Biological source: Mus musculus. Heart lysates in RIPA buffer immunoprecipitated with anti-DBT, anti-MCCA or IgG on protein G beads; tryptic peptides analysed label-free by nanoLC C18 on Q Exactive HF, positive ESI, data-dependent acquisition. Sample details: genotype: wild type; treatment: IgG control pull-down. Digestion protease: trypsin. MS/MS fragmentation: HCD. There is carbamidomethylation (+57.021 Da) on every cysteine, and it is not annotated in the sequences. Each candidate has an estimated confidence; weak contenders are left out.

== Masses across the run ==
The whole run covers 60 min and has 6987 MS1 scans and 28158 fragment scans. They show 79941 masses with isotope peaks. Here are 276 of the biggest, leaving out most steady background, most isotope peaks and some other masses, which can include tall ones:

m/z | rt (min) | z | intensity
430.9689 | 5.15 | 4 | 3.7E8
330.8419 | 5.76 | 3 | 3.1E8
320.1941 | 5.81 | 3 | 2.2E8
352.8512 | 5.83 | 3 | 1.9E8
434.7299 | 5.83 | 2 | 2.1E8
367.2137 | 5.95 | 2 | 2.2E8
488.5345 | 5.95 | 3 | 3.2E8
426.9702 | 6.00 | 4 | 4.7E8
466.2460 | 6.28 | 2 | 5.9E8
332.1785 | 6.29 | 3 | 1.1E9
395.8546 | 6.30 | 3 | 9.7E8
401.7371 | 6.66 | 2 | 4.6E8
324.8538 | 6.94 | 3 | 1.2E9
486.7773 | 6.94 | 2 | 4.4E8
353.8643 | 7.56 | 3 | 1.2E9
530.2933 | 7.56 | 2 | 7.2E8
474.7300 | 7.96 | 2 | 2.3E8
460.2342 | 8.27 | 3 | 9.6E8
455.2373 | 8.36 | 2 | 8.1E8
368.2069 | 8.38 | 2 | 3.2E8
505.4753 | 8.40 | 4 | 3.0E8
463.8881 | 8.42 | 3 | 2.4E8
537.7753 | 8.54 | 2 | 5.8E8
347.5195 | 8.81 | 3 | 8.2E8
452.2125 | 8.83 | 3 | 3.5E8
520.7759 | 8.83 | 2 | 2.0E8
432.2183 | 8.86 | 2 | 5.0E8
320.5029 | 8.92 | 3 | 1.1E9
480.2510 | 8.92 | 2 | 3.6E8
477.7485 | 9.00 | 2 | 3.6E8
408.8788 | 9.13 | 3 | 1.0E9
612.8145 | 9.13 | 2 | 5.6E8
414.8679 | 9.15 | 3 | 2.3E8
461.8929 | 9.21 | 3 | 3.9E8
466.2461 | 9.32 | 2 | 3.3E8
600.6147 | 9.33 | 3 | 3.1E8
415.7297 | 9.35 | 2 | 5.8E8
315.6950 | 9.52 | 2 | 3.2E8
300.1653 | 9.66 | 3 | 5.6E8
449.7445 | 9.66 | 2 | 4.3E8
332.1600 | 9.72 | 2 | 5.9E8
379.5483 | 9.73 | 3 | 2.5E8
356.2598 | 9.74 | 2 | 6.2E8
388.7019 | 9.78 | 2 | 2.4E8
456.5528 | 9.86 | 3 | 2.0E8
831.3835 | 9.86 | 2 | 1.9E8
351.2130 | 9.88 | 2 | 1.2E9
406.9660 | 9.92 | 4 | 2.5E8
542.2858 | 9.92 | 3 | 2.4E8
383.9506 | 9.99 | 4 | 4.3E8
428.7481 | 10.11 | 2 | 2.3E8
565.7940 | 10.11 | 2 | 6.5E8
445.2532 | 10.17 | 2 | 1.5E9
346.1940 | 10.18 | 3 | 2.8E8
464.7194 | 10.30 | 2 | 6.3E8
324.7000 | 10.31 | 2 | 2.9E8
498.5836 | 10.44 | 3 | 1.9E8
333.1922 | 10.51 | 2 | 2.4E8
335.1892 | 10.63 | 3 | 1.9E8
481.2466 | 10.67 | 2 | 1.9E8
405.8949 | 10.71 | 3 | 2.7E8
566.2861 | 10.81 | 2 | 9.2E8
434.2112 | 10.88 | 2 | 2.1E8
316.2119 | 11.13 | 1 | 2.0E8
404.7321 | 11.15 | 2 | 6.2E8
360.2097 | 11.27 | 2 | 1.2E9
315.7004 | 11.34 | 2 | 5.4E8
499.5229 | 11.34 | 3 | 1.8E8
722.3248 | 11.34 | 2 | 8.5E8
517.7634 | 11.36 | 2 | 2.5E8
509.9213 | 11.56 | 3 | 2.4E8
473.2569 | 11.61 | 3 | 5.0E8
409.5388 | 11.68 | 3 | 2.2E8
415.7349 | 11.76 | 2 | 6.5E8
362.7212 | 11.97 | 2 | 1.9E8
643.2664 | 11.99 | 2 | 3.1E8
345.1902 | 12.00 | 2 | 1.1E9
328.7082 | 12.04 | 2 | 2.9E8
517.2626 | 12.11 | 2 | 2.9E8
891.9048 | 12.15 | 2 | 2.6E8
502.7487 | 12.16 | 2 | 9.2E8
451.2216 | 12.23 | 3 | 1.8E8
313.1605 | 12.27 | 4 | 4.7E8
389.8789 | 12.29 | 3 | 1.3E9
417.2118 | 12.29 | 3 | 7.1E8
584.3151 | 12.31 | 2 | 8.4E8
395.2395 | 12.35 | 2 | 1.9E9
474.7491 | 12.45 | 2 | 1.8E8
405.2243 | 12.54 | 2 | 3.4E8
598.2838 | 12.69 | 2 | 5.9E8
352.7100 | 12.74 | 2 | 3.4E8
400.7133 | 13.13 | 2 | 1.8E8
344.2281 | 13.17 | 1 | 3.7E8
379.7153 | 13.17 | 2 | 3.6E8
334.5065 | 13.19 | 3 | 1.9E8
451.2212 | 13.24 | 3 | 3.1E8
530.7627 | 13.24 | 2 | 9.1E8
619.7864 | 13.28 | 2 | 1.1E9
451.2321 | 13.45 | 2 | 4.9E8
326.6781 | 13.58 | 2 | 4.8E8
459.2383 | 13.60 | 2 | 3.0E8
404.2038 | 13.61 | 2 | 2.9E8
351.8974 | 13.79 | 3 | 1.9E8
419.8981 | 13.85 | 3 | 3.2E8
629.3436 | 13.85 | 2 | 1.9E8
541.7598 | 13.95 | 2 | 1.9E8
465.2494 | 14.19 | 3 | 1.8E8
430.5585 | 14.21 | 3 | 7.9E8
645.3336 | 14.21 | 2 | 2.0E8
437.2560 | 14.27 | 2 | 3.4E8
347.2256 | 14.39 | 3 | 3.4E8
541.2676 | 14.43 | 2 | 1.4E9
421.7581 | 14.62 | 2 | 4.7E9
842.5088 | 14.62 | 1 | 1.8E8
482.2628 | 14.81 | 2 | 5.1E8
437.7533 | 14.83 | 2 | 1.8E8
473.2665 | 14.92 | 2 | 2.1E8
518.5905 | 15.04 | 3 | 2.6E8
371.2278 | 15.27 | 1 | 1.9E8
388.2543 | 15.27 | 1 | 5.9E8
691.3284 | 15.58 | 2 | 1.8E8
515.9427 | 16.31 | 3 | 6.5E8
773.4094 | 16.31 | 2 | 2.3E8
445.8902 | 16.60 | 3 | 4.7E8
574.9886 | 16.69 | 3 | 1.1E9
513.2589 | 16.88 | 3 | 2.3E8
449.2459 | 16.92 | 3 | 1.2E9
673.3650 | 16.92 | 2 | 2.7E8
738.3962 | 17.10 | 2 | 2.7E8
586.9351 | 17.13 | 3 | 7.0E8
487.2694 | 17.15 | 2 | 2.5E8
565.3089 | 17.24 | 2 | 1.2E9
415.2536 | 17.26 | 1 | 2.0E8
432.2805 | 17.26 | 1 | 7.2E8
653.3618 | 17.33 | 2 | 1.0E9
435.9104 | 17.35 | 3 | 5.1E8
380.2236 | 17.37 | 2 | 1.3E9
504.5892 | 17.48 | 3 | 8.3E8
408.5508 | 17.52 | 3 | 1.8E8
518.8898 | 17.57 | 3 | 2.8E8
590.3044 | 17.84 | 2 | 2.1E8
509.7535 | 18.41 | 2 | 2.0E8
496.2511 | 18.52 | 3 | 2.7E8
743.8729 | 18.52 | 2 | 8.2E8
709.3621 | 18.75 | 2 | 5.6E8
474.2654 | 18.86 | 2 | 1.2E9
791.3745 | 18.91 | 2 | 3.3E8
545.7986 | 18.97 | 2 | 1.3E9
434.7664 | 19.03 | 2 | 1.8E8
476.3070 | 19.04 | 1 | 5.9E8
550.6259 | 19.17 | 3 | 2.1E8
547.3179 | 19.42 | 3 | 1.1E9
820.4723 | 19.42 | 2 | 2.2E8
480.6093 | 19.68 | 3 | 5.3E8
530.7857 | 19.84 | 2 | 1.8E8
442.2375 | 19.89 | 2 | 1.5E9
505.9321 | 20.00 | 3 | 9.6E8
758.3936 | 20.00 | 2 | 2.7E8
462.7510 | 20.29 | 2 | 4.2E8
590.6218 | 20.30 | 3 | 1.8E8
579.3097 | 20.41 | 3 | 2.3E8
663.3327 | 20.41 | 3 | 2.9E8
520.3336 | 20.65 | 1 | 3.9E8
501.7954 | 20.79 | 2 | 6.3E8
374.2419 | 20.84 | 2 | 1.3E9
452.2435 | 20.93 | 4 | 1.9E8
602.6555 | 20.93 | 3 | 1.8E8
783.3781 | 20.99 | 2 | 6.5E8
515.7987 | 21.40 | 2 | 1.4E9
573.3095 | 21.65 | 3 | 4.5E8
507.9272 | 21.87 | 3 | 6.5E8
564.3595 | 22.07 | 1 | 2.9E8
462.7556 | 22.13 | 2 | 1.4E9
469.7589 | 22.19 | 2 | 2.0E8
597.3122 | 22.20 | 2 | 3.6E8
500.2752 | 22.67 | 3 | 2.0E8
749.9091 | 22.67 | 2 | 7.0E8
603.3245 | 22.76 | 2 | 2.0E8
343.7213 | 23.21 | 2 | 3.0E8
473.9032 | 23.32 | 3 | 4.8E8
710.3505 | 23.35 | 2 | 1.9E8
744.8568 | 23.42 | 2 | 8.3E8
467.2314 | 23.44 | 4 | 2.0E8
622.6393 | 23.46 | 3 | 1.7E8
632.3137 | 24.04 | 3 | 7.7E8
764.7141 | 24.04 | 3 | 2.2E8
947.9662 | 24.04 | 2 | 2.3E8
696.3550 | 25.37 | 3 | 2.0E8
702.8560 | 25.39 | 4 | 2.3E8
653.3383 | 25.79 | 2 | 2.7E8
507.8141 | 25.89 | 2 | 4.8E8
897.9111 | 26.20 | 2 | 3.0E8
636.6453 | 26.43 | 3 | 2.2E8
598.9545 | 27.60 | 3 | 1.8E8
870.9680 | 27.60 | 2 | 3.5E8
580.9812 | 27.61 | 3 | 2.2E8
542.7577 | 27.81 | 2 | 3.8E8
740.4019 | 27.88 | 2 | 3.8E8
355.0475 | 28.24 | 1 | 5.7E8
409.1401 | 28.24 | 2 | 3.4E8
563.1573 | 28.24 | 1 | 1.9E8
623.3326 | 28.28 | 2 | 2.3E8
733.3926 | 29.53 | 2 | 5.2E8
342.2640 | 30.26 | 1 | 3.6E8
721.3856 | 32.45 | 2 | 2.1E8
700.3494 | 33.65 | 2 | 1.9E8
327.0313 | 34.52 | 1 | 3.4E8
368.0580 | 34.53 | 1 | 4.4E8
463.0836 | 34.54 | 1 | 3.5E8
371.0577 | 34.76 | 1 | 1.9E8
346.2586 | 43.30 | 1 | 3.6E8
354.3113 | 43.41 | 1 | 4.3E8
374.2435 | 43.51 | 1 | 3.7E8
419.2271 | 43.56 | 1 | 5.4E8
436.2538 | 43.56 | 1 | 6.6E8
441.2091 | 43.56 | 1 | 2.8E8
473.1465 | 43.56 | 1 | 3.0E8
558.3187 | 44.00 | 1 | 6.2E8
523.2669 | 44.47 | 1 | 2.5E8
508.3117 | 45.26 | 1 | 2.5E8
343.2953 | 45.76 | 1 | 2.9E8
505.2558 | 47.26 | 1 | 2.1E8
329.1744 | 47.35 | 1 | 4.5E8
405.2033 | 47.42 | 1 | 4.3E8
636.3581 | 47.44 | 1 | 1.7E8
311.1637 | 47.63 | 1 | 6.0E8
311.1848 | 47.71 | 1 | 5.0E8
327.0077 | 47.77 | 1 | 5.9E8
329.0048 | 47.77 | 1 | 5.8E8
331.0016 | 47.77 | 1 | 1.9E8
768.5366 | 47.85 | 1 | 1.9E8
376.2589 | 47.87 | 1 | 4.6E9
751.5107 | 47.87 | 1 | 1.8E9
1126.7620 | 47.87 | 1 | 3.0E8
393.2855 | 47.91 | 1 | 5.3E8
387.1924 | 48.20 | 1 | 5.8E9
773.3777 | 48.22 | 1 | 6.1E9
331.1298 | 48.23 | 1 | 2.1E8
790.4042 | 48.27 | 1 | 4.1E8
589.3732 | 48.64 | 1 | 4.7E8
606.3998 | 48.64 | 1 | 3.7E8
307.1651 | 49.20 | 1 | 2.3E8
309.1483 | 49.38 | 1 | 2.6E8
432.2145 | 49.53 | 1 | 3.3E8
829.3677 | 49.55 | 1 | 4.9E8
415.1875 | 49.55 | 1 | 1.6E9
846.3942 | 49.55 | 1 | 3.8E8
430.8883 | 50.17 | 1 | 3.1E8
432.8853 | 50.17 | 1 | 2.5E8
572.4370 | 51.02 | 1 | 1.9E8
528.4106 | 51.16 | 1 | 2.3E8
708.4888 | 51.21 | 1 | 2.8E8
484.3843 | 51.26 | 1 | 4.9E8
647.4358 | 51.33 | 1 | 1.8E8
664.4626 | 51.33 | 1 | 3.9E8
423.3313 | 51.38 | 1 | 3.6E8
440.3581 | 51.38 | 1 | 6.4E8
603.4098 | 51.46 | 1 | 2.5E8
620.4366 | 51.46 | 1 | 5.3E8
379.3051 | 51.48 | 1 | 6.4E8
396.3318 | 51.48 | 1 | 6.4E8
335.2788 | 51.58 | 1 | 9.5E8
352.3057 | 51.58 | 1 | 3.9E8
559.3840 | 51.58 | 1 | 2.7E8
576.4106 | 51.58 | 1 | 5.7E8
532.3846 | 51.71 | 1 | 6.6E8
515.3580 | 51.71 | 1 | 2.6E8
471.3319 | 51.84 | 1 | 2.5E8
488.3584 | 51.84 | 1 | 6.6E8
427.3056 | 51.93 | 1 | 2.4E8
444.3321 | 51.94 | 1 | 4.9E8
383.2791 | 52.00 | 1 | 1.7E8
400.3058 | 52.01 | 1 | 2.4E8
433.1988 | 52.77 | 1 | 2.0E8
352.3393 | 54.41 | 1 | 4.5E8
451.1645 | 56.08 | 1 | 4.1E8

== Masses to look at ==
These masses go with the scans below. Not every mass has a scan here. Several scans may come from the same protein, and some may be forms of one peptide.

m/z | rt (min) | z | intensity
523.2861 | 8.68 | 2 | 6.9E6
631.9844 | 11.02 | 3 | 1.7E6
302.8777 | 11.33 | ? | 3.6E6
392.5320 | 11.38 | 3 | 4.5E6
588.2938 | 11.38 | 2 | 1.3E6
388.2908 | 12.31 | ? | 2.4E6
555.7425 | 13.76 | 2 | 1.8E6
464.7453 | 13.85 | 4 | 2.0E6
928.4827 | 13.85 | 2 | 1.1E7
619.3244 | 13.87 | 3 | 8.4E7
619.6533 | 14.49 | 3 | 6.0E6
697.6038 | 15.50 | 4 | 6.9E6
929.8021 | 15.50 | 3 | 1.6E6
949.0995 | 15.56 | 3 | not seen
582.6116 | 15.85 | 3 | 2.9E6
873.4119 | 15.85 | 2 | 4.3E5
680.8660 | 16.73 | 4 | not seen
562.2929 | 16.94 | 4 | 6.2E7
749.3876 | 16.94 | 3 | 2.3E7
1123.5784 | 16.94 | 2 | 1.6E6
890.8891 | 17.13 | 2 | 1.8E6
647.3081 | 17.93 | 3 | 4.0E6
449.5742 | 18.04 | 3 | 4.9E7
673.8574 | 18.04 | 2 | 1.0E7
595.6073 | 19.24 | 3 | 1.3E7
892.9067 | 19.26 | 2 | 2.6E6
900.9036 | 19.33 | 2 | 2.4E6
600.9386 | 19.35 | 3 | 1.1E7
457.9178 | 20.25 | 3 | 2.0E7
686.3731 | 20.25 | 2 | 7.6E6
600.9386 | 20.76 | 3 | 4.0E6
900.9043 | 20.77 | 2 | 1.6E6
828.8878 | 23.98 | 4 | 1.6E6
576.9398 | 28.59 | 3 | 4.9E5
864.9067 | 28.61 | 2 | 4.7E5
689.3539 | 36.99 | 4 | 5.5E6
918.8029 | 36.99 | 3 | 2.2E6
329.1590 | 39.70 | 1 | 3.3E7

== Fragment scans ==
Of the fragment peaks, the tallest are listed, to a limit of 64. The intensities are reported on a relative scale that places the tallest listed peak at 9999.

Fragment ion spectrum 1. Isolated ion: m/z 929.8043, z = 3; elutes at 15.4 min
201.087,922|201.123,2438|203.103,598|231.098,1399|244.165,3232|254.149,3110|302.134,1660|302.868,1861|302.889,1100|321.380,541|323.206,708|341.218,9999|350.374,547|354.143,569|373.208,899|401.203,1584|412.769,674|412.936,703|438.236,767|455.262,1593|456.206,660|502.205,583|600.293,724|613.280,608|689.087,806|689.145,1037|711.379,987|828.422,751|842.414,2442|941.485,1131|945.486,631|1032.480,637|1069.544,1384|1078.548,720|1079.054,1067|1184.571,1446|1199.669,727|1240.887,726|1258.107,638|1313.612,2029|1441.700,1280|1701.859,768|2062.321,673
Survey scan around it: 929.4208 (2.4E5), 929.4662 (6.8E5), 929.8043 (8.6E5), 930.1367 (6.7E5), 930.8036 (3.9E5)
Shortlist:
#1 VTAETEN(deam)GKTVTIKEDQVMQQNPPK isolated at M+1: 90%
Source protein: Myosin-6 (Myh6, Q02566)
Identified fragments:
  244.165 y2
  341.218 y3
  455.262 y4
  711.379 y6
  842.414 y7
  941.485 y8
  1069.544 y9
  1184.571 y10
  1313.612 y11
  1441.700 y12
  828.422 y14^2
  1078.548 y19^2
  1258.107 y22^2
  201.123 b2
  401.203 b4
  1032.480 b10
  323.206 y3-H2O
  438.236 y4-NH3
  254.149 b3-H2O
  613.280 b6-H2O
  373.208 a4
  201.087 internal AE
  203.103 internal ET-CO
  231.098 internal ET
  302.134 internal TAE
  502.205 internal MQQN
  1079.054 y19^2 isotope

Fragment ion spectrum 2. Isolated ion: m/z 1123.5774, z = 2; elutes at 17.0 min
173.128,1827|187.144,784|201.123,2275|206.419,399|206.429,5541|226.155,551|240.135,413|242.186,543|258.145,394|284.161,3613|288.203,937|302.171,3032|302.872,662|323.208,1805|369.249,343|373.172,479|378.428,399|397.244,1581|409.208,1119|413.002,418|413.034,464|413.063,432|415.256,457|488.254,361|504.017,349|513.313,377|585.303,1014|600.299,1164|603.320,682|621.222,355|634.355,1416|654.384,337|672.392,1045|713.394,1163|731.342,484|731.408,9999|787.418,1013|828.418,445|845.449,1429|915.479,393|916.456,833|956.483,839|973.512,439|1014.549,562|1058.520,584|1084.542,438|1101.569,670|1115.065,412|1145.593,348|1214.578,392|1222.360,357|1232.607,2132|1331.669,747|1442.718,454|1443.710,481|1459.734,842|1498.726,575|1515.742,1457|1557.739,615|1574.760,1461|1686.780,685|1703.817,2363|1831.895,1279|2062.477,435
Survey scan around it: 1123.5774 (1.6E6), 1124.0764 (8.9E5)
Shortlist:
#1 TVTIKEDQVMQQNPPKFDK: 99%
Source protein: Myosin-6 (Myh6, Q02566)
Identified fragments:
  409.208 y3
  634.355 y5
  731.408 y6
  845.449 y7
  973.512 y8
  1101.569 y9
  1232.607 y10
  1331.669 y11
  1459.734 y12
  1574.760 y13
  1703.817 y14
  1831.895 y15
  916.456 y15^2
  201.123 b2
  302.171 b3
  415.256 b4
  672.392 b6
  787.418 b7
  915.479 b8
  1014.549 b9
  1145.593 b10
  1515.742 b13
  713.394 y6-H2O
  828.418 y7-NH3
  956.483 y8-NH3
  1084.542 y9-NH3
  1442.718 y12-NH3
  1557.739 y13-NH3
  1686.780 y14-NH3
  284.161 b3-H2O
  397.244 b4-H2O
  654.384 b6-H2O
  1498.726 b13-NH3
  173.128 a2
  1115.065 prec-NH3^2
  226.155 internal PK
  240.135 internal KE-H2O
  242.186 internal IK
  258.145 internal KE
  323.208 internal PPK
  373.172 internal KED
  488.254 internal PKFD
  585.303 internal PPKFD
  1443.710 y12-NH3 isotope

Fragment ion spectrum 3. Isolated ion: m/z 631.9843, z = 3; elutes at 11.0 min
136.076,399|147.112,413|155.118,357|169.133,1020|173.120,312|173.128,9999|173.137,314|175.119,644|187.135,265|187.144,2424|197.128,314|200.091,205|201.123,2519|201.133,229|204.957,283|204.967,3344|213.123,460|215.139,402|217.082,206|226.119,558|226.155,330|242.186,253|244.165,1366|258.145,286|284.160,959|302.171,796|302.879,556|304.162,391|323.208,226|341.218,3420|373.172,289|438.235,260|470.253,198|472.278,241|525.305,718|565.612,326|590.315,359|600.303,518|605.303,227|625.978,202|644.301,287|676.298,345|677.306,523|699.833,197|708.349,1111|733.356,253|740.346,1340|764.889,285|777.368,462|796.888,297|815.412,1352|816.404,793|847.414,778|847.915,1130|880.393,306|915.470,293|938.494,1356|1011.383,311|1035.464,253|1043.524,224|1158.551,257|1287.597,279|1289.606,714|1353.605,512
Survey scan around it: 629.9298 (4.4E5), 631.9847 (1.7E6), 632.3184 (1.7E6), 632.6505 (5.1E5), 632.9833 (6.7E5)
Shortlist: not identified

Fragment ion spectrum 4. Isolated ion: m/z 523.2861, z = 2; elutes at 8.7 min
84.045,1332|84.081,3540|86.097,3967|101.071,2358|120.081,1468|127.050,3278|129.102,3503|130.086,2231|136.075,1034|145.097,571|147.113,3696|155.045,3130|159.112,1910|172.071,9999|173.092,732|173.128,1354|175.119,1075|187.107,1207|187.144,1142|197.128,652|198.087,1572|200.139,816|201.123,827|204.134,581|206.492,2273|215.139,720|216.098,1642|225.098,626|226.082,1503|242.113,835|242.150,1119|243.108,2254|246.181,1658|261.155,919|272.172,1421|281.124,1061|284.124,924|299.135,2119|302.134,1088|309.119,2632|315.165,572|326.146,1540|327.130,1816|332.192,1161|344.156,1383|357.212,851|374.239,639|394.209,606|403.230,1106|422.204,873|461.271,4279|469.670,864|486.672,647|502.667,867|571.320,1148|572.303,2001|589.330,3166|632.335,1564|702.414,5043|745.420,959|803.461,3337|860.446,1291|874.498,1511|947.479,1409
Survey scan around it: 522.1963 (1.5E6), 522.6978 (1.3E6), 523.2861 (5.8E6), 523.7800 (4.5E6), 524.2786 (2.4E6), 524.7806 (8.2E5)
Shortlist:
#1 GNATLQSQVK: 99%
Source protein: Nebulette (Nebl, B7ZCI2)
Identified fragments:
  147.113 y1
  246.181 y2
  374.239 y3
  461.271 y4
  589.330 y5
  702.414 y6
  803.461 y7
  874.498 y8
  172.071 b2
  243.108 b3
  344.156 b4
  129.102 y1-H2O
  130.086 y1-NH3
  357.212 y3-NH3
  571.320 y5-H2O
  572.303 y5-NH3
  155.045 b2-NH3
  225.098 b3-H2O
  226.082 b3-NH3
  326.146 b4-H2O
  327.130 b4-NH3
  145.097 internal AT-CO
  173.092 internal AT
  187.144 internal TL-CO
  197.128 internal TL-H2O
  198.087 internal QS-H2O
  215.139 internal TL
  216.098 internal QS
  242.150 internal LQ
  315.165 internal SQV
  84.045 Q-NH3 immonium
  84.081 K-NH3 immonium
  86.097 L/I immonium
  101.071 Q immonium
Probable second peptide in the scan: VSDLTQAANK (2+), giving b2 187.107, y2 261.155, b3 302.134, y3 332.192, y4 403.230, y6 632.335, y7 745.420, y8 860.446, y9 947.479

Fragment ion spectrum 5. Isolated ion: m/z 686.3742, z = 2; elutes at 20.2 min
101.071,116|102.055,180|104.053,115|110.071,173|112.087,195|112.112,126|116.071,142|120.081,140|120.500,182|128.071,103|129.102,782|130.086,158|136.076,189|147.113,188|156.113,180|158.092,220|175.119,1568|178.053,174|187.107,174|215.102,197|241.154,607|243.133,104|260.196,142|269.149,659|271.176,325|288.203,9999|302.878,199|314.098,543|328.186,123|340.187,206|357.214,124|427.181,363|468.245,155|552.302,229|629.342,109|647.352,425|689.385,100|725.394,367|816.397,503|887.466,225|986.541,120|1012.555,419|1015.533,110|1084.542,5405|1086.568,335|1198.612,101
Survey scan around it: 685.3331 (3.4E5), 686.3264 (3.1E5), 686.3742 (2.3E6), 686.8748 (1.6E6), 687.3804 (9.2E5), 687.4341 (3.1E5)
Shortlist:
#1 (+26)-LEAQTRPFDIR: 90%
Source protein: Myosin-6 (Myh6, Q02566)
Identified fragments:
  175.119 y1
  288.203 y2
  647.352 y5
  552.302 y9^2
  269.149 b2
  340.187 b3
  468.245 b4
  725.394 b6
  1084.542 b9
  158.092 y1-NH3
  271.176 y2-NH3
  629.342 y5-H2O
  887.466 y7-NH3
  1015.533 y8-NH3
  1086.568 y9-NH3
  112.112 a1
  241.154 a2
  101.071 Q immonium
  102.055 E immonium
  112.087 R-NH3 immonium
  120.081 F immonium

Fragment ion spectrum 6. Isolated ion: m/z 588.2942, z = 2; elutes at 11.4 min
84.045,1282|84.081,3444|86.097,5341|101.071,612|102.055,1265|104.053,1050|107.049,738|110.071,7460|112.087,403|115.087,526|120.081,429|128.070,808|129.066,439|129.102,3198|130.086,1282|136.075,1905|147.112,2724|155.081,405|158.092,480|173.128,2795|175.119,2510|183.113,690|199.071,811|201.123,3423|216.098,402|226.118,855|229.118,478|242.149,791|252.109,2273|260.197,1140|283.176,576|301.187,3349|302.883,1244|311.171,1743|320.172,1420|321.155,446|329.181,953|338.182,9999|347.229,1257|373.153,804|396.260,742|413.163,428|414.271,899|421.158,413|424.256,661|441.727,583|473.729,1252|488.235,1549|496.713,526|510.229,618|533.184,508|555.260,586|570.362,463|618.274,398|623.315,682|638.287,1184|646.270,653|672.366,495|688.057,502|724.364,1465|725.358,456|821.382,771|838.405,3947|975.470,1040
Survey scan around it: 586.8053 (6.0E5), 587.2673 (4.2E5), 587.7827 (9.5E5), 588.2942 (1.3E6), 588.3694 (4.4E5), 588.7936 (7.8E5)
Shortlist:
#1 SIHNTIGDYR: 99%
Source protein: Desmoplakin (Dsp, E9Q557)
Identified fragments:
  175.119 y1
  510.229 y4
  623.315 y5
  724.364 y6
  975.470 y8
  488.235 y8^2
  201.123 b2
  338.182 b3
  838.405 b8
  158.092 y1-NH3
  321.155 y2-NH3
  183.113 b2-H2O
  320.172 b3-H2O
  821.382 b8-NH3
  173.128 a2
  216.098 internal NT
  252.109 internal HN
  311.171 internal NTI-H2O
  329.181 internal NTI
  86.097 L/I immonium
  110.071 H immonium
  112.087 R-NH3 immonium
  136.075 Y immonium

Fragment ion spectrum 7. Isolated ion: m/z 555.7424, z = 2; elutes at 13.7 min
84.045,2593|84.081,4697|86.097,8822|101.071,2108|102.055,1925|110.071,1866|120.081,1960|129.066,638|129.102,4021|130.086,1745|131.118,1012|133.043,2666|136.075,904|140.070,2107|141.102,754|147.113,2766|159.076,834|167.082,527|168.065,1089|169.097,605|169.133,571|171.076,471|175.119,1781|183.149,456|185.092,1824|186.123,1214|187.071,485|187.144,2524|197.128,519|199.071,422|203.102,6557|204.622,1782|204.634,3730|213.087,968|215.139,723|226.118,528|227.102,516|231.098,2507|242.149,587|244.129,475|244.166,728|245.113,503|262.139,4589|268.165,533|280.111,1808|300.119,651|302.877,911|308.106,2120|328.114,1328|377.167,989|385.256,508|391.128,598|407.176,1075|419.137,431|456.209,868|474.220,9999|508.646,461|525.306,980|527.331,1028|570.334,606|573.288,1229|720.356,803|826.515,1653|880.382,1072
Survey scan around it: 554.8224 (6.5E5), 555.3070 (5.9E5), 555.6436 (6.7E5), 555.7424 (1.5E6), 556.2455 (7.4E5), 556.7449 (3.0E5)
Shortlist:
#1 TECFVPDDK: 99%
Source protein: Myosin-6 (Myh6, Q02566)
Identified fragments:
  147.113 y1
  262.139 y2
  377.167 y3
  474.220 y4
  573.288 y5
  720.356 y6
  880.382 y7
  231.098 b2
  391.128 b3
  129.102 y1-H2O
  130.086 y1-NH3
  244.129 y2-H2O
  245.113 y2-NH3
  456.209 y4-H2O
  213.087 b2-H2O
  203.102 a2
  328.114 internal PDD
  407.176 internal CFV
  84.045 E-H2O immonium
  84.081 K-NH3 immonium
  102.055 E immonium
  120.081 F immonium
  133.043 C(cam) immonium

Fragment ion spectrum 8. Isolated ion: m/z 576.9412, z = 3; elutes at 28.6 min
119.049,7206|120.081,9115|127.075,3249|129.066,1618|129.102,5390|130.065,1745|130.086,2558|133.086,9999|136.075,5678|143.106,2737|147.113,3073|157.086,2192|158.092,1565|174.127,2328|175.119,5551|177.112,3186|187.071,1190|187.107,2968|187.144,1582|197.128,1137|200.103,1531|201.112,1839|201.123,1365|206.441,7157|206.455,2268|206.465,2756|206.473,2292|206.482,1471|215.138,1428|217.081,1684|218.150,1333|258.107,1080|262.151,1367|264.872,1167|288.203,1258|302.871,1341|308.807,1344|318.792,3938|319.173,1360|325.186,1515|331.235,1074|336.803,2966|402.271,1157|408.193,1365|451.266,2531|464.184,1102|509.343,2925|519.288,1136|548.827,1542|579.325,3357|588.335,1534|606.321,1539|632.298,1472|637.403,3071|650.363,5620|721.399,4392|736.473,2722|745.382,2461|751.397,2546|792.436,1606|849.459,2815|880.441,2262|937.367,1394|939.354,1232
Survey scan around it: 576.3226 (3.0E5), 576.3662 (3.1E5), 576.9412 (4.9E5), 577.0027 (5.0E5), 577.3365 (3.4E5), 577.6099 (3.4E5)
Shortlist:
#1 TDAQMADFGAAAQYLR: 99%
Source protein: Myosin-6 (Myh6, Q02566)
Identified fragments:
  175.119 y1
  288.203 y2
  451.266 y3
  579.325 y4
  650.363 y5
  721.399 y6
  792.436 y7
  849.459 y8
  217.081 b2
  937.367 b9
  158.092 y1-NH3
  200.103 internal GAA
  120.081 F immonium
  136.075 Y immonium

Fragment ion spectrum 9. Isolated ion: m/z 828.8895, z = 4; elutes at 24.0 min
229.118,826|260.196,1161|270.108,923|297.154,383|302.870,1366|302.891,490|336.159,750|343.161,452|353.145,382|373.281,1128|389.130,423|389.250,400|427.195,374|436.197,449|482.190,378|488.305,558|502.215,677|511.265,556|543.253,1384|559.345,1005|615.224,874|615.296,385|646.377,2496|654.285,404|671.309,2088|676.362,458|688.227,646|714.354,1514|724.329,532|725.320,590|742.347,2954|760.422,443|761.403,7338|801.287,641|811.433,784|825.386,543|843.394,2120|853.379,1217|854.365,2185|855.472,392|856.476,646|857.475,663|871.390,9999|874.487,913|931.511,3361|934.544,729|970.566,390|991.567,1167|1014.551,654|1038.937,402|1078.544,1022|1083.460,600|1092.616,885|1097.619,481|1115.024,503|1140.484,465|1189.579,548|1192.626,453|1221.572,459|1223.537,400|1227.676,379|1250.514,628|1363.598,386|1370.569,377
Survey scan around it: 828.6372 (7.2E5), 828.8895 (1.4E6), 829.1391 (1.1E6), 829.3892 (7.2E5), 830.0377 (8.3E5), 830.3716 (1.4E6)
Shortlist:
#1 QREEQAEPDGTEVADKAGYLM(ox)GLNSAEM(ox)LK: 90%
Source protein: a variant or close relative of Myosin-6 (Myh6, Q02566)
Identified fragments:
  260.196 y2
  615.296 y17^3
  1221.572 y23^2
  543.253 b4
  671.309 b5
  336.159 b5^2
  742.347 b6
  871.390 b7
  436.197 b7^2
  1083.460 b9
  1140.484 b10
  1370.569 b12
  857.475 y8-CH4SO
  1189.579 y23-CH4SO^2
  654.285 b5-NH3
  724.329 b6-H2O
  725.320 b6-NH3
  853.379 b7-H2O
  854.365 b7-NH3
  427.195 b7-H2O^2
  1223.537 b11-H2O
  714.354 a6
  843.394 a7
  270.108 internal PDG

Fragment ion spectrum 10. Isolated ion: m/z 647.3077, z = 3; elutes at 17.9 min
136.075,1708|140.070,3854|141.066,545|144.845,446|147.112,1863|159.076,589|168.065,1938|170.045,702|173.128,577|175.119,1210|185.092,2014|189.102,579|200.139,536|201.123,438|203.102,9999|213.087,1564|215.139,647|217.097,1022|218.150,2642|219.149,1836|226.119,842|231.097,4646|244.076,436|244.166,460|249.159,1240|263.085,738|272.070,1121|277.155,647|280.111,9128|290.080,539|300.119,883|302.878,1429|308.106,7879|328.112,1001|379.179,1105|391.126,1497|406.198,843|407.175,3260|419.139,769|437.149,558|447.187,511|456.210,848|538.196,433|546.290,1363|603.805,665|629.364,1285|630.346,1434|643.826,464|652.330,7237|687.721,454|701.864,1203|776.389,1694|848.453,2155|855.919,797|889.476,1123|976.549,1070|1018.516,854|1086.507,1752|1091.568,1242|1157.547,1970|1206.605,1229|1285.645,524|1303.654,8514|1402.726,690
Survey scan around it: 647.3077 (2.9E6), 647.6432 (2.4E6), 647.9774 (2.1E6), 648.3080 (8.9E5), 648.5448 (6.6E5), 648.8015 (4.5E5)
Shortlist:
#1 TECFVPDDKE(-h2o)EYVKAK: 40%
#2 TECFVPDDKEE(-h2o)YVKAK: 40%
Source protein: Myosin-6 (Myh6, Q02566)
Identified fragments for the leading candidate:
  147.112 y1
  218.150 y2
  848.453 y7
  976.549 y8
  1091.568 y9
  546.290 y9^2
  1206.605 y10
  603.805 y10^2
  1303.654 y11
  652.330 y11^2
  1402.726 y12
  701.864 y12^2
  231.097 b2
  391.126 b3
  538.196 b4
  200.139 y2-H2O
  201.123 y2-NH3
  1285.645 y11-H2O
  213.087 b2-H2O
  203.102 a2
  272.070 internal EC-H2O
  280.111 internal CF-CO
  290.080 internal EC
  308.106 internal CF
  328.112 internal PDD
  407.175 internal CFV
  419.139 internal ECF-H2O
  437.149 internal ECF
  456.210 internal PDDK
  136.075 Y immonium

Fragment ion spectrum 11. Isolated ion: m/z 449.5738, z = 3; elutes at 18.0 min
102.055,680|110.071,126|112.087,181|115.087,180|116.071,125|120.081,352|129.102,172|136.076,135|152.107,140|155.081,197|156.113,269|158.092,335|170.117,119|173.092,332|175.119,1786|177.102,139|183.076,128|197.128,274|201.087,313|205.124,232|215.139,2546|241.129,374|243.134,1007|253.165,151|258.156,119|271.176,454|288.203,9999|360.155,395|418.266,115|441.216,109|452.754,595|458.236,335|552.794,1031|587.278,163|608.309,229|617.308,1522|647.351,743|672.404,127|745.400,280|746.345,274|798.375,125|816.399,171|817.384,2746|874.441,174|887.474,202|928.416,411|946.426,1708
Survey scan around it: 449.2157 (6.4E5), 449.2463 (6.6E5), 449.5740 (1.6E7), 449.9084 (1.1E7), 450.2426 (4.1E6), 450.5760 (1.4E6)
Compared with scan 5, the neutral mass is about 25.03 Da lighter. The peaks in common include that scan's y1, y2 and y5.
Shortlist:
#1 LEAQ(deam)TRPFDIR: 98%
Source protein: Myosin-6 (Myh6, Q02566)
Identified fragments:
  175.119 y1
  288.203 y2
  647.351 y5
  452.754 y7^2
  552.794 y9^2
  617.308 y10^2
  243.134 b2
  158.092 y1-NH3
  271.176 y2-NH3
  887.474 y7-NH3
  608.309 y10-H2O^2
  215.139 a2
  173.092 internal EA-CO
  183.076 internal EA-H2O
  201.087 internal EA
  258.156 internal TR
  360.155 internal PFD
  458.236 internal AQ(deam)TR
  102.055 E immonium
  112.087 R-NH3 immonium
  120.081 F immonium

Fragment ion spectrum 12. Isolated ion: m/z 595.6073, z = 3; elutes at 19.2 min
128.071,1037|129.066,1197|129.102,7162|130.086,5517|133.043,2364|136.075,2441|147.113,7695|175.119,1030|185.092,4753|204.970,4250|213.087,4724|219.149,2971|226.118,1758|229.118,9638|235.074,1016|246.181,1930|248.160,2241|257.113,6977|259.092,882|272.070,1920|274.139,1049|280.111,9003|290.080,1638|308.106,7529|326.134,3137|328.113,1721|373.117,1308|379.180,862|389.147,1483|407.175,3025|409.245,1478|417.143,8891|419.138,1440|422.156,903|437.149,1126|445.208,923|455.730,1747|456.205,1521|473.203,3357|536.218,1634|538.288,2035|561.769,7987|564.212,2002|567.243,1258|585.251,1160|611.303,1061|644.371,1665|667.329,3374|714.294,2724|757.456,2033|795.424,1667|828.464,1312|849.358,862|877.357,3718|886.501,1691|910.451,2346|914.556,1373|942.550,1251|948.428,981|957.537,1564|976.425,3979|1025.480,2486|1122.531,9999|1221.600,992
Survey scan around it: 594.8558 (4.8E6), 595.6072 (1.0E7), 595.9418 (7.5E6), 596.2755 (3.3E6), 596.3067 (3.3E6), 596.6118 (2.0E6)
Shortlist:
#1 (+26)-TECFVPDDKEEYVK: 90%
Source protein: Myosin-6 (Myh6, Q02566)
Identified fragments:
  147.113 y1
  246.181 y2
  409.245 y3
  538.288 y4
  667.329 y5
  795.424 y6
  910.451 y7
  455.730 y7^2
  1025.480 y8
  1122.531 y9
  561.769 y9^2
  1221.600 y10
  611.303 y10^2
  128.071 b1
  257.113 b2
  417.143 b3
  564.212 b4
  129.102 y1-H2O
  130.086 y1-NH3
  229.118 a2
  389.147 a3
  536.218 a4
  185.092 internal PD-CO
  213.087 internal PD
  259.092 internal EE
  272.070 internal EC-H2O
  280.111 internal CF-CO
  290.080 internal EC
  308.106 internal CF
  328.113 internal PDD
  407.175 internal CFV
  419.138 internal ECF-H2O
  422.156 internal EEY
  437.149 internal ECF
  456.205 internal PDDK
  585.251 internal PDDKE
  714.294 internal PDDKEE
  133.043 C(cam) immonium
  136.075 Y immonium

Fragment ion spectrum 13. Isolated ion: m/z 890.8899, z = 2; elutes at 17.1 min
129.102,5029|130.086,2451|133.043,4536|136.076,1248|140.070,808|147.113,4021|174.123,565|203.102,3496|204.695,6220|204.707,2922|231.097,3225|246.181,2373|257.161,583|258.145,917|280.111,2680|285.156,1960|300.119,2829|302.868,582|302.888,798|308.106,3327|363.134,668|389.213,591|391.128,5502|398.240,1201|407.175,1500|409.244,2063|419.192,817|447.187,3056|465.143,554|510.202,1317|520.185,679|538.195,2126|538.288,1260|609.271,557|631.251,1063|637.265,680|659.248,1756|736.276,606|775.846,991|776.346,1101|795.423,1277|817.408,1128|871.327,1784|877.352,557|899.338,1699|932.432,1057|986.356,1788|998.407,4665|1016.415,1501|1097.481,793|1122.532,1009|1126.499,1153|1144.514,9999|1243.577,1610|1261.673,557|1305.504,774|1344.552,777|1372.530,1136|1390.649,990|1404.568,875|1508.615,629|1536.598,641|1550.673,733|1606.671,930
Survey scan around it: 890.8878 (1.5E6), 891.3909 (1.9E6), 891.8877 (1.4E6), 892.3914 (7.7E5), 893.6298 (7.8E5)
Compared with scan 12, this peptide measures about 4.03 Da lighter. Recurring here: scan 12's y1, y2, y3, y4 and y6.
Shortlist:
#1 TECFVPDDKEEYVK with a sodium ion in place of a proton (+21.982 Da); the site is not settled: 90%
Source protein: Myosin-6 (Myh6, Q02566)
Identified fragments:
  147.113 y1
  246.181 y2
  409.244 y3
  538.288 y4
  795.423 y6
  1144.514 y9
  1243.577 y10
  1390.649 y11
  1550.673 y12
  775.846 y12^2
  231.097 b2
  391.128 b3
  538.195 b4
  637.265 b5
  871.327 b7
  986.356 b8
  1372.530 b11
  129.102 y1-H2O
  130.086 y1-NH3
  1126.499 y9-H2O
  520.185 b4-H2O
  203.102 a2
  363.134 a3
  510.202 a4
  609.271 a5
  258.145 internal KE
  280.111 internal CF-CO
  308.106 internal CF
  407.175 internal CFV
  736.276 internal PD(na)DKEE
  133.043 C(cam) immonium
  136.076 Y immonium
  776.346 y12^2 isotope

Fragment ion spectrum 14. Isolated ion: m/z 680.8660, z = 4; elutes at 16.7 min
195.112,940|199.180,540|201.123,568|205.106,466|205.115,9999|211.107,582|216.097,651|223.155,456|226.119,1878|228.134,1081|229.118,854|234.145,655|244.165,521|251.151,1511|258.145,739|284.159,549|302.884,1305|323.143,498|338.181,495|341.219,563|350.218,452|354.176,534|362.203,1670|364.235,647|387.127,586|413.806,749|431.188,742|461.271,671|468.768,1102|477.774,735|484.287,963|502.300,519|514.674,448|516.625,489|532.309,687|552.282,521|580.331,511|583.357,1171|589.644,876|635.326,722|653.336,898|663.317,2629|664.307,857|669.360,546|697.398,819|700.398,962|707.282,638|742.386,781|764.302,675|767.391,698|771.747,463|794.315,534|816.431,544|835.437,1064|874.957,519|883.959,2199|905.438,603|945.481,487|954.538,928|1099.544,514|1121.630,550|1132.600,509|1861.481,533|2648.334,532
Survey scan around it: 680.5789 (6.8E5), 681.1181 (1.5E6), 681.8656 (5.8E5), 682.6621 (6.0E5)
Shortlist:
#1 KGQGIVNKEPSVIGRPDFEHAVGASK: 99%
Source protein: Nebulette (Nebl, B7ZCI2)
Identified fragments:
  234.145 y2
  362.203 y4
  461.271 y5
  532.309 y6
  945.481 y9
  354.176 y10^3
  742.386 y14^2
  835.437 y16^2
  883.959 y17^2
  589.644 y17^3
  484.287 b5
  583.357 b6
  697.398 b7
  954.538 b9
  477.774 b9^2
  258.145 y6-NH3^2
  874.957 y17-H2O^2
  468.768 b9-H2O^2
  216.097 internal GAS
  228.134 internal AVG
  284.159 internal PSV

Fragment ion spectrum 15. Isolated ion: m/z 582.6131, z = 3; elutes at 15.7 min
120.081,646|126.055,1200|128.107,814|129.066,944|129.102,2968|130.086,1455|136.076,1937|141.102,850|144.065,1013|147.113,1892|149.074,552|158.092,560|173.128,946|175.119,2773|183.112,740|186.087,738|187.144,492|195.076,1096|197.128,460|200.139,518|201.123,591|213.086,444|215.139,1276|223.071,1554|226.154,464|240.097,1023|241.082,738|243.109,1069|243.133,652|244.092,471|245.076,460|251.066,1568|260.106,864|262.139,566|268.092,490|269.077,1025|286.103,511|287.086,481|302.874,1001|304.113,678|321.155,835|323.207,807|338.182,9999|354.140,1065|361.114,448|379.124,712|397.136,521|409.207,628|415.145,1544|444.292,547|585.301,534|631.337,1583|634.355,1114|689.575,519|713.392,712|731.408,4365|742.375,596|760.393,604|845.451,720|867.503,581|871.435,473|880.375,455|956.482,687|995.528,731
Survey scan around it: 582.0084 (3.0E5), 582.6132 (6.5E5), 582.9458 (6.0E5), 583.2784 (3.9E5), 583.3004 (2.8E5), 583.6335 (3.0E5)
Against scan 2, this peptide measures about 500.32 Da lighter. The peaks in common include scan 2's y3, y5, y6 and y7. Moved by the same mass: scan 2's b8 to 415.145 (b3 here).
Shortlist:
#1 (ac)-EDQVMQQNPPKFDK: 85%
Source protein: Myosin-6 (Myh6, Q02566) (or a close relative)
Identified fragments:
  147.113 y1
  262.139 y2
  409.207 y3
  634.355 y5
  731.408 y6
  845.451 y7
  287.086 b2
  415.145 b3
  129.102 y1-H2O
  130.086 y1-NH3
  713.392 y6-H2O
  956.482 y8-NH3
  269.077 b2-H2O
  397.136 b3-H2O
  144.065 a1
  323.207 internal PPK
  585.301 internal PPKFD
  120.081 F immonium

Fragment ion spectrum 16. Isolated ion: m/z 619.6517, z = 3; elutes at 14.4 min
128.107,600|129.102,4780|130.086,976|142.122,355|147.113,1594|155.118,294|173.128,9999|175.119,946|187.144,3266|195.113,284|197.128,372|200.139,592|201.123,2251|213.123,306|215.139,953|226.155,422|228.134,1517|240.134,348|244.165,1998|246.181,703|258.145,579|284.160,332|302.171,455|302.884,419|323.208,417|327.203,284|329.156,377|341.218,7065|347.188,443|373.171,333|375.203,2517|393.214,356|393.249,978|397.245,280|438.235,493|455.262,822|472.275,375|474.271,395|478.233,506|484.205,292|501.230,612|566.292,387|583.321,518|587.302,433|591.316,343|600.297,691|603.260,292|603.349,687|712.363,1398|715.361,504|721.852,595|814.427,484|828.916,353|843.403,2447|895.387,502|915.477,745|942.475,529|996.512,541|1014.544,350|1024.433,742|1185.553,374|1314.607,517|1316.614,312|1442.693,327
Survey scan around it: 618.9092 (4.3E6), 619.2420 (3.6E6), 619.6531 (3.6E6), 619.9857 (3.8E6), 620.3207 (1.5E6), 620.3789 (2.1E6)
Against scan 2, this peptide measures about 389.21 Da lighter. The peaks in common include scan 2's b2, b3, b8 and b9. Moved by the same mass: scan 2's y9 to 712.363 (y6 here), y10 to 843.403 (y7 here), y11 to 942.475 (y8 here), y13 to 1185.553 (y10 here), y14 to 1314.607 (y11 here).
Shortlist:
#1 TVTIKEDQVMQ(deam)QNPPK: 98%
Source protein: Myosin-6 (Myh6, Q02566)
Identified fragments:
  147.113 y1
  244.165 y2
  341.218 y3
  455.262 y4
  228.134 y4^2
  583.321 y5
  712.363 y6
  843.403 y7
  942.475 y8
  1185.553 y10
  1314.607 y11
  1442.693 y12
  721.852 y12^2
  828.916 y14^2
  201.123 b2
  302.171 b3
  915.477 b8
  1014.544 b9
  129.102 y1-H2O
  130.086 y1-NH3
  226.155 y2-H2O
  323.208 y3-H2O
  438.235 y4-NH3
  566.292 y5-NH3
  284.160 b3-H2O
  397.245 b4-H2O
  173.128 a2
  187.144 internal TI-CO
  195.113 internal PP
  197.128 internal TI-H2O
  215.139 internal TI
  240.134 internal KE-H2O
  258.145 internal KE
  373.171 internal KED
  472.275 internal TIKE
  501.230 internal KEDQ

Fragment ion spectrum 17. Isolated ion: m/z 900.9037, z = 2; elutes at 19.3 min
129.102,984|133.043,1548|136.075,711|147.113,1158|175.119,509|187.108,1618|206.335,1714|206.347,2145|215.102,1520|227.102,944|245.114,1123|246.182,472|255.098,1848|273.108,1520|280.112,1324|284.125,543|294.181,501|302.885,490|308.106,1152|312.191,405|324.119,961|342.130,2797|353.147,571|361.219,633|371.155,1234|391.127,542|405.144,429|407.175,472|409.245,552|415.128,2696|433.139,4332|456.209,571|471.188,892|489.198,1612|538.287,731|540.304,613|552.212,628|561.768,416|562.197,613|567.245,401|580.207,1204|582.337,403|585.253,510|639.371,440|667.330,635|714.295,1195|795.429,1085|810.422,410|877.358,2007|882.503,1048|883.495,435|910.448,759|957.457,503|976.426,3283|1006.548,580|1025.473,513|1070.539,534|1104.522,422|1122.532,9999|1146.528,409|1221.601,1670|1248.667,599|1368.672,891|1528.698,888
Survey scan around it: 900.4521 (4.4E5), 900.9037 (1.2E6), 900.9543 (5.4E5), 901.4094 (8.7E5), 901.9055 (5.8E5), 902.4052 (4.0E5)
Compared with scan 12, the neutral mass is about 15.99 Da heavier. Shared peaks include scan 12's y4, y5, y6, y7, y8, y9, y9^2 and y10. Moved by the same mass: scan 12's b2 to 273.108, b3 to 433.139, b4 to 580.207.
Shortlist:
#1 (ac)-TECFVPDDKEEYVK: 85%
Source protein: Myosin-6 (Myh6, Q02566)
Identified fragments:
  147.113 y1
  246.182 y2
  409.245 y3
  538.287 y4
  667.330 y5
  795.429 y6
  910.448 y7
  1025.473 y8
  1122.532 y9
  561.768 y9^2
  1221.601 y10
  1368.672 y11
  1528.698 y12
  273.108 b2
  433.139 b3
  580.207 b4
  129.102 y1-H2O
  1104.522 y9-H2O
  255.098 b2-H2O
  415.128 b3-H2O
  562.197 b4-H2O
  245.114 a2
  405.144 a3
  552.212 a4
  280.112 internal CF-CO
  308.106 internal CF
  407.175 internal CFV
  456.209 internal PDDK
  585.253 internal PDDKE
  714.295 internal PDDKEE
  133.043 C(cam) immonium
  136.075 Y immonium

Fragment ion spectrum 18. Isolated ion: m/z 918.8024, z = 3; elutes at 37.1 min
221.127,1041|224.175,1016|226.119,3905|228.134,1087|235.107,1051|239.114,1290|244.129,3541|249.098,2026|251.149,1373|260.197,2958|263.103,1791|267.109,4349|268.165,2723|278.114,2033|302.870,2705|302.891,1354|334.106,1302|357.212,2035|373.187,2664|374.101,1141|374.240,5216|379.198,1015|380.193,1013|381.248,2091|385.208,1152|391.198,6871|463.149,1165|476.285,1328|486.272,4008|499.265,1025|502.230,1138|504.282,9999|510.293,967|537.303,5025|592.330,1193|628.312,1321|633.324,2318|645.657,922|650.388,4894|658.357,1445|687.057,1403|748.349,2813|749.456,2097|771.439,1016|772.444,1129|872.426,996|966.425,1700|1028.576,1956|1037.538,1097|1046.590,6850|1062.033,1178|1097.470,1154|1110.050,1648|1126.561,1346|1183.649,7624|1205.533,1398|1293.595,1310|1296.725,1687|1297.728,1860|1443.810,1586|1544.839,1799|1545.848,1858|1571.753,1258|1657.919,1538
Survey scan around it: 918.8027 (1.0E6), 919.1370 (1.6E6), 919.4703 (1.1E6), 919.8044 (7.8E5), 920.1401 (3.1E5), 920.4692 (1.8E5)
Shortlist:
#1 FDKIEDM(ox)AMLTFLHEPAVLYNLK: 95%
Source protein: Myosin-6 (Myh6, Q02566) (or a close relative)
Identified fragments:
  260.197 y2
  374.240 y3
  537.303 y4
  650.388 y5
  749.456 y6
  1046.590 y9
  1183.649 y10
  592.330 y10^2
  1296.725 y11
  1443.810 y12
  1544.839 y13
  1657.919 y14
  263.103 b2
  391.198 b3
  504.282 b4
  633.324 b5
  748.349 b6
  966.425 b8
  1097.470 b9
  1571.753 b13
  357.212 y3-NH3
  1028.576 y9-H2O
  373.187 b3-H2O
  486.272 b4-H2O
  244.129 b4-NH3^2
  1293.595 b11-H2O
  235.107 a2
  476.285 a4
  228.134 internal NL
  239.114 internal HE-CO
  249.098 internal HE-H2O
  251.149 internal LH
  267.109 internal HE
  268.165 internal PAV
  278.114 internal YN
  334.106 internal DM(ox)A
  380.193 internal LHE
  381.248 internal PAVL
  463.149 internal EDM(ox)A
  499.265 internal TFLH
  658.357 internal PAVLYN
  1297.728 y11 isotope
  1545.848 y13 isotope

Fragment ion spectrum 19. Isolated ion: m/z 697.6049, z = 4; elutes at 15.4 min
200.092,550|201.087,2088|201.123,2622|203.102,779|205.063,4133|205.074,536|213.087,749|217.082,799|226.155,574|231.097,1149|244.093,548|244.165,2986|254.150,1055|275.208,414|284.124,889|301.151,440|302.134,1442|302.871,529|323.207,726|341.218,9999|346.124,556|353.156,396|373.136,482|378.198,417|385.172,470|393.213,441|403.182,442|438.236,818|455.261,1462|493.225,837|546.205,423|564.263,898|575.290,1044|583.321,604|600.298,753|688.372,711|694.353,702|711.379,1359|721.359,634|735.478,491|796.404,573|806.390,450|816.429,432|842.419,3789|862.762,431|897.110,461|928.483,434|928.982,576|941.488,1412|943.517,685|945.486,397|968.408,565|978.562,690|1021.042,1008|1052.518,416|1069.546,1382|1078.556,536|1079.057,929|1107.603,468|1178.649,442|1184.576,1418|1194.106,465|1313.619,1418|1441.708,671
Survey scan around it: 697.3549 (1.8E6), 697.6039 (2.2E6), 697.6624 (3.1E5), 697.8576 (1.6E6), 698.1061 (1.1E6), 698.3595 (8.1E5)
Shortlist:
#1 VTAETEN(deam)GKTVTIKEDQVMQQNPPK isolated at M+1: 90%
Source protein: Myosin-6 (Myh6, Q02566)
Identified fragments:
  244.165 y2
  341.218 y3
  455.261 y4
  583.321 y5
  711.379 y6
  842.419 y7
  941.488 y8
  1069.546 y9
  1184.576 y10
  1313.619 y11
  1441.708 y12
  721.359 y12^2
  928.483 y16^2
  1021.042 y18^2
  1078.556 y19^2
  862.762 y23^3
  201.123 b2
  226.155 y2-H2O
  323.207 y3-H2O
  438.236 y4-NH3
  694.353 y6-NH3
  1052.518 y9-NH3
  254.150 b3-H2O
  201.087 internal AE
  203.102 internal ET-CO
  213.087 internal ET-H2O
  231.097 internal ET
  244.093 internal DQ
  284.124 internal TAE-H2O
  301.151 internal N(deam)GK
  302.134 internal TAE
  346.124 internal TEN(deam)
  373.136 internal EDQ
  403.182 internal TAET
  928.982 y16^2 isotope
  1079.057 y19^2 isotope

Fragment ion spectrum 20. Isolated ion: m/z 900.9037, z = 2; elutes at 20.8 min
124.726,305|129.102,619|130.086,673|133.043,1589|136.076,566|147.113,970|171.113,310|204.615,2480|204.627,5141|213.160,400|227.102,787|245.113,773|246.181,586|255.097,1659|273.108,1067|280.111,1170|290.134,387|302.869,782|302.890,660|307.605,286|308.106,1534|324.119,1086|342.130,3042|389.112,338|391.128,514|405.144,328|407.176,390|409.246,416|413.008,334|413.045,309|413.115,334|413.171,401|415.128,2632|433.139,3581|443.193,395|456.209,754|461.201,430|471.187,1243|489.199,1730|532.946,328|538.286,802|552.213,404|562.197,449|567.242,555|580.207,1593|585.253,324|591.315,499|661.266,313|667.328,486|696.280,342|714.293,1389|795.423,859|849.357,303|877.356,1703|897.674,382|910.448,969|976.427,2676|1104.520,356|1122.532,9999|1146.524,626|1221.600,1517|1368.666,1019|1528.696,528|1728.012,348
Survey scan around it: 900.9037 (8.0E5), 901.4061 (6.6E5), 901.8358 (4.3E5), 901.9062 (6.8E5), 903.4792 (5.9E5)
The same precursor as scan 17. Recurring here: scan 17's y4, y5, y6, y7, y9, y10, y11 and y12.
Shortlist:
#1 (ac)-TECFVPDDKEEYVK: 85%
Source protein: Myosin-6 (Myh6, Q02566)
Identified fragments:
  147.113 y1
  246.181 y2
  409.246 y3
  538.286 y4
  667.328 y5
  795.423 y6
  910.448 y7
  1122.532 y9
  1221.600 y10
  1368.666 y11
  1528.696 y12
  273.108 b2
  433.139 b3
  580.207 b4
  129.102 y1-H2O
  130.086 y1-NH3
  1104.520 y9-H2O
  255.097 b2-H2O
  415.128 b3-H2O
  562.197 b4-H2O
  661.266 b5-H2O
  245.113 a2
  405.144 a3
  552.213 a4
  280.111 internal CF-CO
  308.106 internal CF
  407.176 internal CFV
  456.209 internal PDDK
  585.253 internal PDDKE
  714.293 internal PDDKEE
  133.043 C(cam) immonium
  136.076 Y immonium

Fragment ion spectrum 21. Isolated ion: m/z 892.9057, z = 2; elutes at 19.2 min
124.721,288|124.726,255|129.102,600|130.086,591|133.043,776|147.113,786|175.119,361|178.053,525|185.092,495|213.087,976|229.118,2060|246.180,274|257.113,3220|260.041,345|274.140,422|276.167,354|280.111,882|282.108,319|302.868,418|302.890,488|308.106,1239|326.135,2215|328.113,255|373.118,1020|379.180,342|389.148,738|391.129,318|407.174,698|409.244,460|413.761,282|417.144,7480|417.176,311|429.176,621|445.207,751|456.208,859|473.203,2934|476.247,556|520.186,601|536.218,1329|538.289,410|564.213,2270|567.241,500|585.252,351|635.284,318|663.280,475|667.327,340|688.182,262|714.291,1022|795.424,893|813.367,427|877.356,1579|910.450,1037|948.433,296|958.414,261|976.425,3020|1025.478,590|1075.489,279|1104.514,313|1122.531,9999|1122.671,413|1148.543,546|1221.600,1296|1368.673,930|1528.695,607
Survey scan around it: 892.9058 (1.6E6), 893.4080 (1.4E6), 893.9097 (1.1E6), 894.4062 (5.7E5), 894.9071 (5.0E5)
The same neutral mass as scan 12, in a different charge state and at about the same time. Recurring here: that scan's y3, y4, y5, y6, y7, y8, y9 and y10.
Shortlist:
#1 (+26)-TECFVPDDKEEYVK: 90%
Source protein: Myosin-6 (Myh6, Q02566)
Identified fragments:
  147.113 y1
  246.180 y2
  409.244 y3
  538.289 y4
  667.327 y5
  795.424 y6
  910.450 y7
  1025.478 y8
  1122.531 y9
  1221.600 y10
  1368.673 y11
  1528.695 y12
  257.113 b2
  417.144 b3
  564.213 b4
  663.280 b5
  129.102 y1-H2O
  130.086 y1-NH3
  1104.514 y9-H2O
  229.118 a2
  389.148 a3
  536.218 a4
  635.284 a5
  185.092 internal PD-CO
  213.087 internal PD
  280.111 internal CF-CO
  308.106 internal CF
  328.113 internal PDD
  407.174 internal CFV
  456.208 internal PDDK
  585.252 internal PDDKE
  714.291 internal PDDKEE
  133.043 C(cam) immonium

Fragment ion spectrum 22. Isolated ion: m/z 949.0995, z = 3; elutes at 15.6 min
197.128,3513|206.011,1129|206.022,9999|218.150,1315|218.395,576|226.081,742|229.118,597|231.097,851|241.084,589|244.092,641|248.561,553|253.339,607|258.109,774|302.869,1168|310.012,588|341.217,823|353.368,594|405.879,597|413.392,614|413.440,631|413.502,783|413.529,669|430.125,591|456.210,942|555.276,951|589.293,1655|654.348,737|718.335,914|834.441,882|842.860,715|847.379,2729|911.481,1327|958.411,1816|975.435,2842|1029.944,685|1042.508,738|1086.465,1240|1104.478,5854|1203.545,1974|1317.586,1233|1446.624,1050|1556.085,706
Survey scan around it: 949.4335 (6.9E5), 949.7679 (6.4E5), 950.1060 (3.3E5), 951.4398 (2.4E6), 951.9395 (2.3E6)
Shortlist:
#1 VPVSGDVKEETEEENVEQEENQEAK: 99%
Source protein: Nebulette (Nebl, B7ZCI2)
Identified fragments:
  218.150 y2
  589.293 y5
  718.335 y6
  847.379 y7
  975.435 y8
  1104.478 y9
  1203.545 y10
  1317.586 y11
  1446.624 y12
  197.128 b2
  555.276 b6
  654.348 b7
  911.481 b9
  958.411 y8-NH3
  1086.465 y9-H2O
  226.081 internal EN-H2O
  229.118 internal VE
  231.097 internal ET
  244.092 internal EN
  258.109 internal EQ
  456.210 internal PVSGD

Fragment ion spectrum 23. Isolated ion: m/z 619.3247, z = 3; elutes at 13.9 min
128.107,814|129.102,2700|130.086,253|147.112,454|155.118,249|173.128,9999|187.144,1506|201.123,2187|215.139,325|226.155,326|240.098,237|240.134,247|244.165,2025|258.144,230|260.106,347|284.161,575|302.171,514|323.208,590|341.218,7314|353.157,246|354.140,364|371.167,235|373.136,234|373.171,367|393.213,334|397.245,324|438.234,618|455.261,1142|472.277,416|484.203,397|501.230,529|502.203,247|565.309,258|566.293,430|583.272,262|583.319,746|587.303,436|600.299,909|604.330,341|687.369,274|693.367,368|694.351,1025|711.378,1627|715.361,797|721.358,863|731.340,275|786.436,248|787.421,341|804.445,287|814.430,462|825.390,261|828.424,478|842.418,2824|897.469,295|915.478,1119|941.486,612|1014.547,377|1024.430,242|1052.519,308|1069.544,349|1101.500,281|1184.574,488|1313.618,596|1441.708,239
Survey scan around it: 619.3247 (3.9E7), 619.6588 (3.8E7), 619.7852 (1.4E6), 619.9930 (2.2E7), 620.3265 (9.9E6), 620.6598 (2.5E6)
Compared with scan 16, the neutral mass is about 0.98 Da lighter. Recurring here: that scan's b3, b8, b9, y1, y2, y3, y4 and y5. Shifted by that mass: that scan's y6 to 711.378, y7 to 842.418, y8 to 941.486, y10 to 1184.574, y11 to 1313.618.
Shortlist:
#1 TVTIKEDQVMQQNPPK: 99%
Source protein: Myosin-6 (Myh6, Q02566)
Identified fragments:
  147.112 y1
  244.165 y2
  341.218 y3
  455.261 y4
  583.319 y5
  711.378 y6
  842.418 y7
  941.486 y8
  1069.544 y9
  1184.574 y10
  1313.618 y11
  1441.708 y12
  721.358 y12^2
  828.424 y14^2
  201.123 b2
  302.171 b3
  787.421 b7
  915.478 b8
  1014.547 b9
  129.102 y1-H2O
  130.086 y1-NH3
  226.155 y2-H2O
  323.208 y3-H2O
  438.234 y4-NH3
  566.293 y5-NH3
  694.351 y6-NH3
  825.390 y7-NH3
  1052.519 y9-NH3
  284.161 b3-H2O
  397.245 b4-H2O
  897.469 b8-H2O
  173.128 a2
  187.144 internal TI-CO
  215.139 internal TI
  240.134 internal KE-H2O
  258.144 internal KE
  260.106 internal MQ
  371.167 internal QQN
  373.136 internal EDQ
  373.171 internal KED
  472.277 internal TIKE
  501.230 internal KEDQ

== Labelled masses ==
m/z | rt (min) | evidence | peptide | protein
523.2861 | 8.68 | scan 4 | GNATLQSQVK | Nebl
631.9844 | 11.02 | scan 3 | unlabelled | -
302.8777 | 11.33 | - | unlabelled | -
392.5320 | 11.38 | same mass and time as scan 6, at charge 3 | SIHNTIGDYR | Dsp
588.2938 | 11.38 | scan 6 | SIHNTIGDYR | Dsp
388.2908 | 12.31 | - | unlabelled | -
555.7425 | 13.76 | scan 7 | TECFVPDDK | Myh6
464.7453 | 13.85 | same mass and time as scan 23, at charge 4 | TVTIKEDQVMQQNPPK | Myh6
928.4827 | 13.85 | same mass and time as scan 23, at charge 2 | TVTIKEDQVMQQNPPK | Myh6
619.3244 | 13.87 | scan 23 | TVTIKEDQVMQQNPPK | Myh6
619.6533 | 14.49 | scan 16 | TVTIKEDQVMQ(deam)QNPPK | Myh6
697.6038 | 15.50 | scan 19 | VTAETEN(deam)GKTVTIKEDQVMQQNPPK isolated at M+1 | Myh6
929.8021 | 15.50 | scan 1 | VTAETEN(deam)GKTVTIKEDQVMQQNPPK isolated at M+1 | Myh6
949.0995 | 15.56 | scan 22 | VPVSGDVKEETEEENVEQEENQEAK | Nebl
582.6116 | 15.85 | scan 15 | (ac)-EDQVMQQNPPKFDK | Myh6 (or a close relative)
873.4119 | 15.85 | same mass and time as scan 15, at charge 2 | (ac)-EDQVMQQNPPKFDK | Myh6 (or a close relative)
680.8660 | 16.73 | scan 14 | KGQGIVNKEPSVIGRPDFEHAVGASK | Nebl
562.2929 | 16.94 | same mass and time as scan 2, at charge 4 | TVTIKEDQVMQQNPPKFDK | Myh6
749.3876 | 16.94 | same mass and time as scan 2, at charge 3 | TVTIKEDQVMQQNPPKFDK | Myh6
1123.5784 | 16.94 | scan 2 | TVTIKEDQVMQQNPPKFDK | Myh6
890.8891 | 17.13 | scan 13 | TECFVPDDKEEYVK plus a sodium ion in place of a proton (+21.982 Da), site not determined | Myh6
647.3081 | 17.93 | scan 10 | TECFVPDDKE(-h2o)EYVKAK (site uncertain) | Myh6
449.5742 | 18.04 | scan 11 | LEAQ(deam)TRPFDIR | Myh6
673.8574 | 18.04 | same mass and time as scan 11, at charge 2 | LEAQ(deam)TRPFDIR | Myh6
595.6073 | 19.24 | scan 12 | (+26)-TECFVPDDKEEYVK | Myh6
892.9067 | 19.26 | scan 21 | (+26)-TECFVPDDKEEYVK | Myh6
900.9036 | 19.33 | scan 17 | (ac)-TECFVPDDKEEYVK | Myh6
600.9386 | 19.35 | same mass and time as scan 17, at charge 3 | (ac)-TECFVPDDKEEYVK | Myh6
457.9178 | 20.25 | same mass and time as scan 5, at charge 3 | (+26)-LEAQTRPFDIR | Myh6
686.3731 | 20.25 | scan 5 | (+26)-LEAQTRPFDIR | Myh6
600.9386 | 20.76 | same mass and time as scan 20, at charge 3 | (ac)-TECFVPDDKEEYVK | Myh6
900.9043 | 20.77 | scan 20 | (ac)-TECFVPDDKEEYVK | Myh6
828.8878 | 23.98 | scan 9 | QREEQAEPDGTEVADKAGYLM(ox)GLNSAEM(ox)LK | a variant or close relative of Myh6
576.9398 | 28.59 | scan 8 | TDAQMADFGAAAQYLR | Myh6
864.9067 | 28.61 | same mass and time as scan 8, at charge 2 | TDAQMADFGAAAQYLR | Myh6
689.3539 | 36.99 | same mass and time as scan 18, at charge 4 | FDKIEDM(ox)AMLTFLHEPAVLYNLK | Myh6 (or a close relative)
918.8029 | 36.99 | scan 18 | FDKIEDM(ox)AMLTFLHEPAVLYNLK | Myh6 (or a close relative)
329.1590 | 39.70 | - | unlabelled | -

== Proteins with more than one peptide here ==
- Scans 1, 2, 5, 7, 8, 9, 10, 11, 12, 13, 15, 16, 17, 18, 19, 20, 21 and 23: 11 peptides of Myosin-6 (Myh6, Q02566) or of its close relatives.
- Scans 4, 14 and 22: 3 peptides of Nebulette (Nebl, B7ZCI2). These scans cover residues 3-27, 199-224 and 329-338 of its 1014 residues.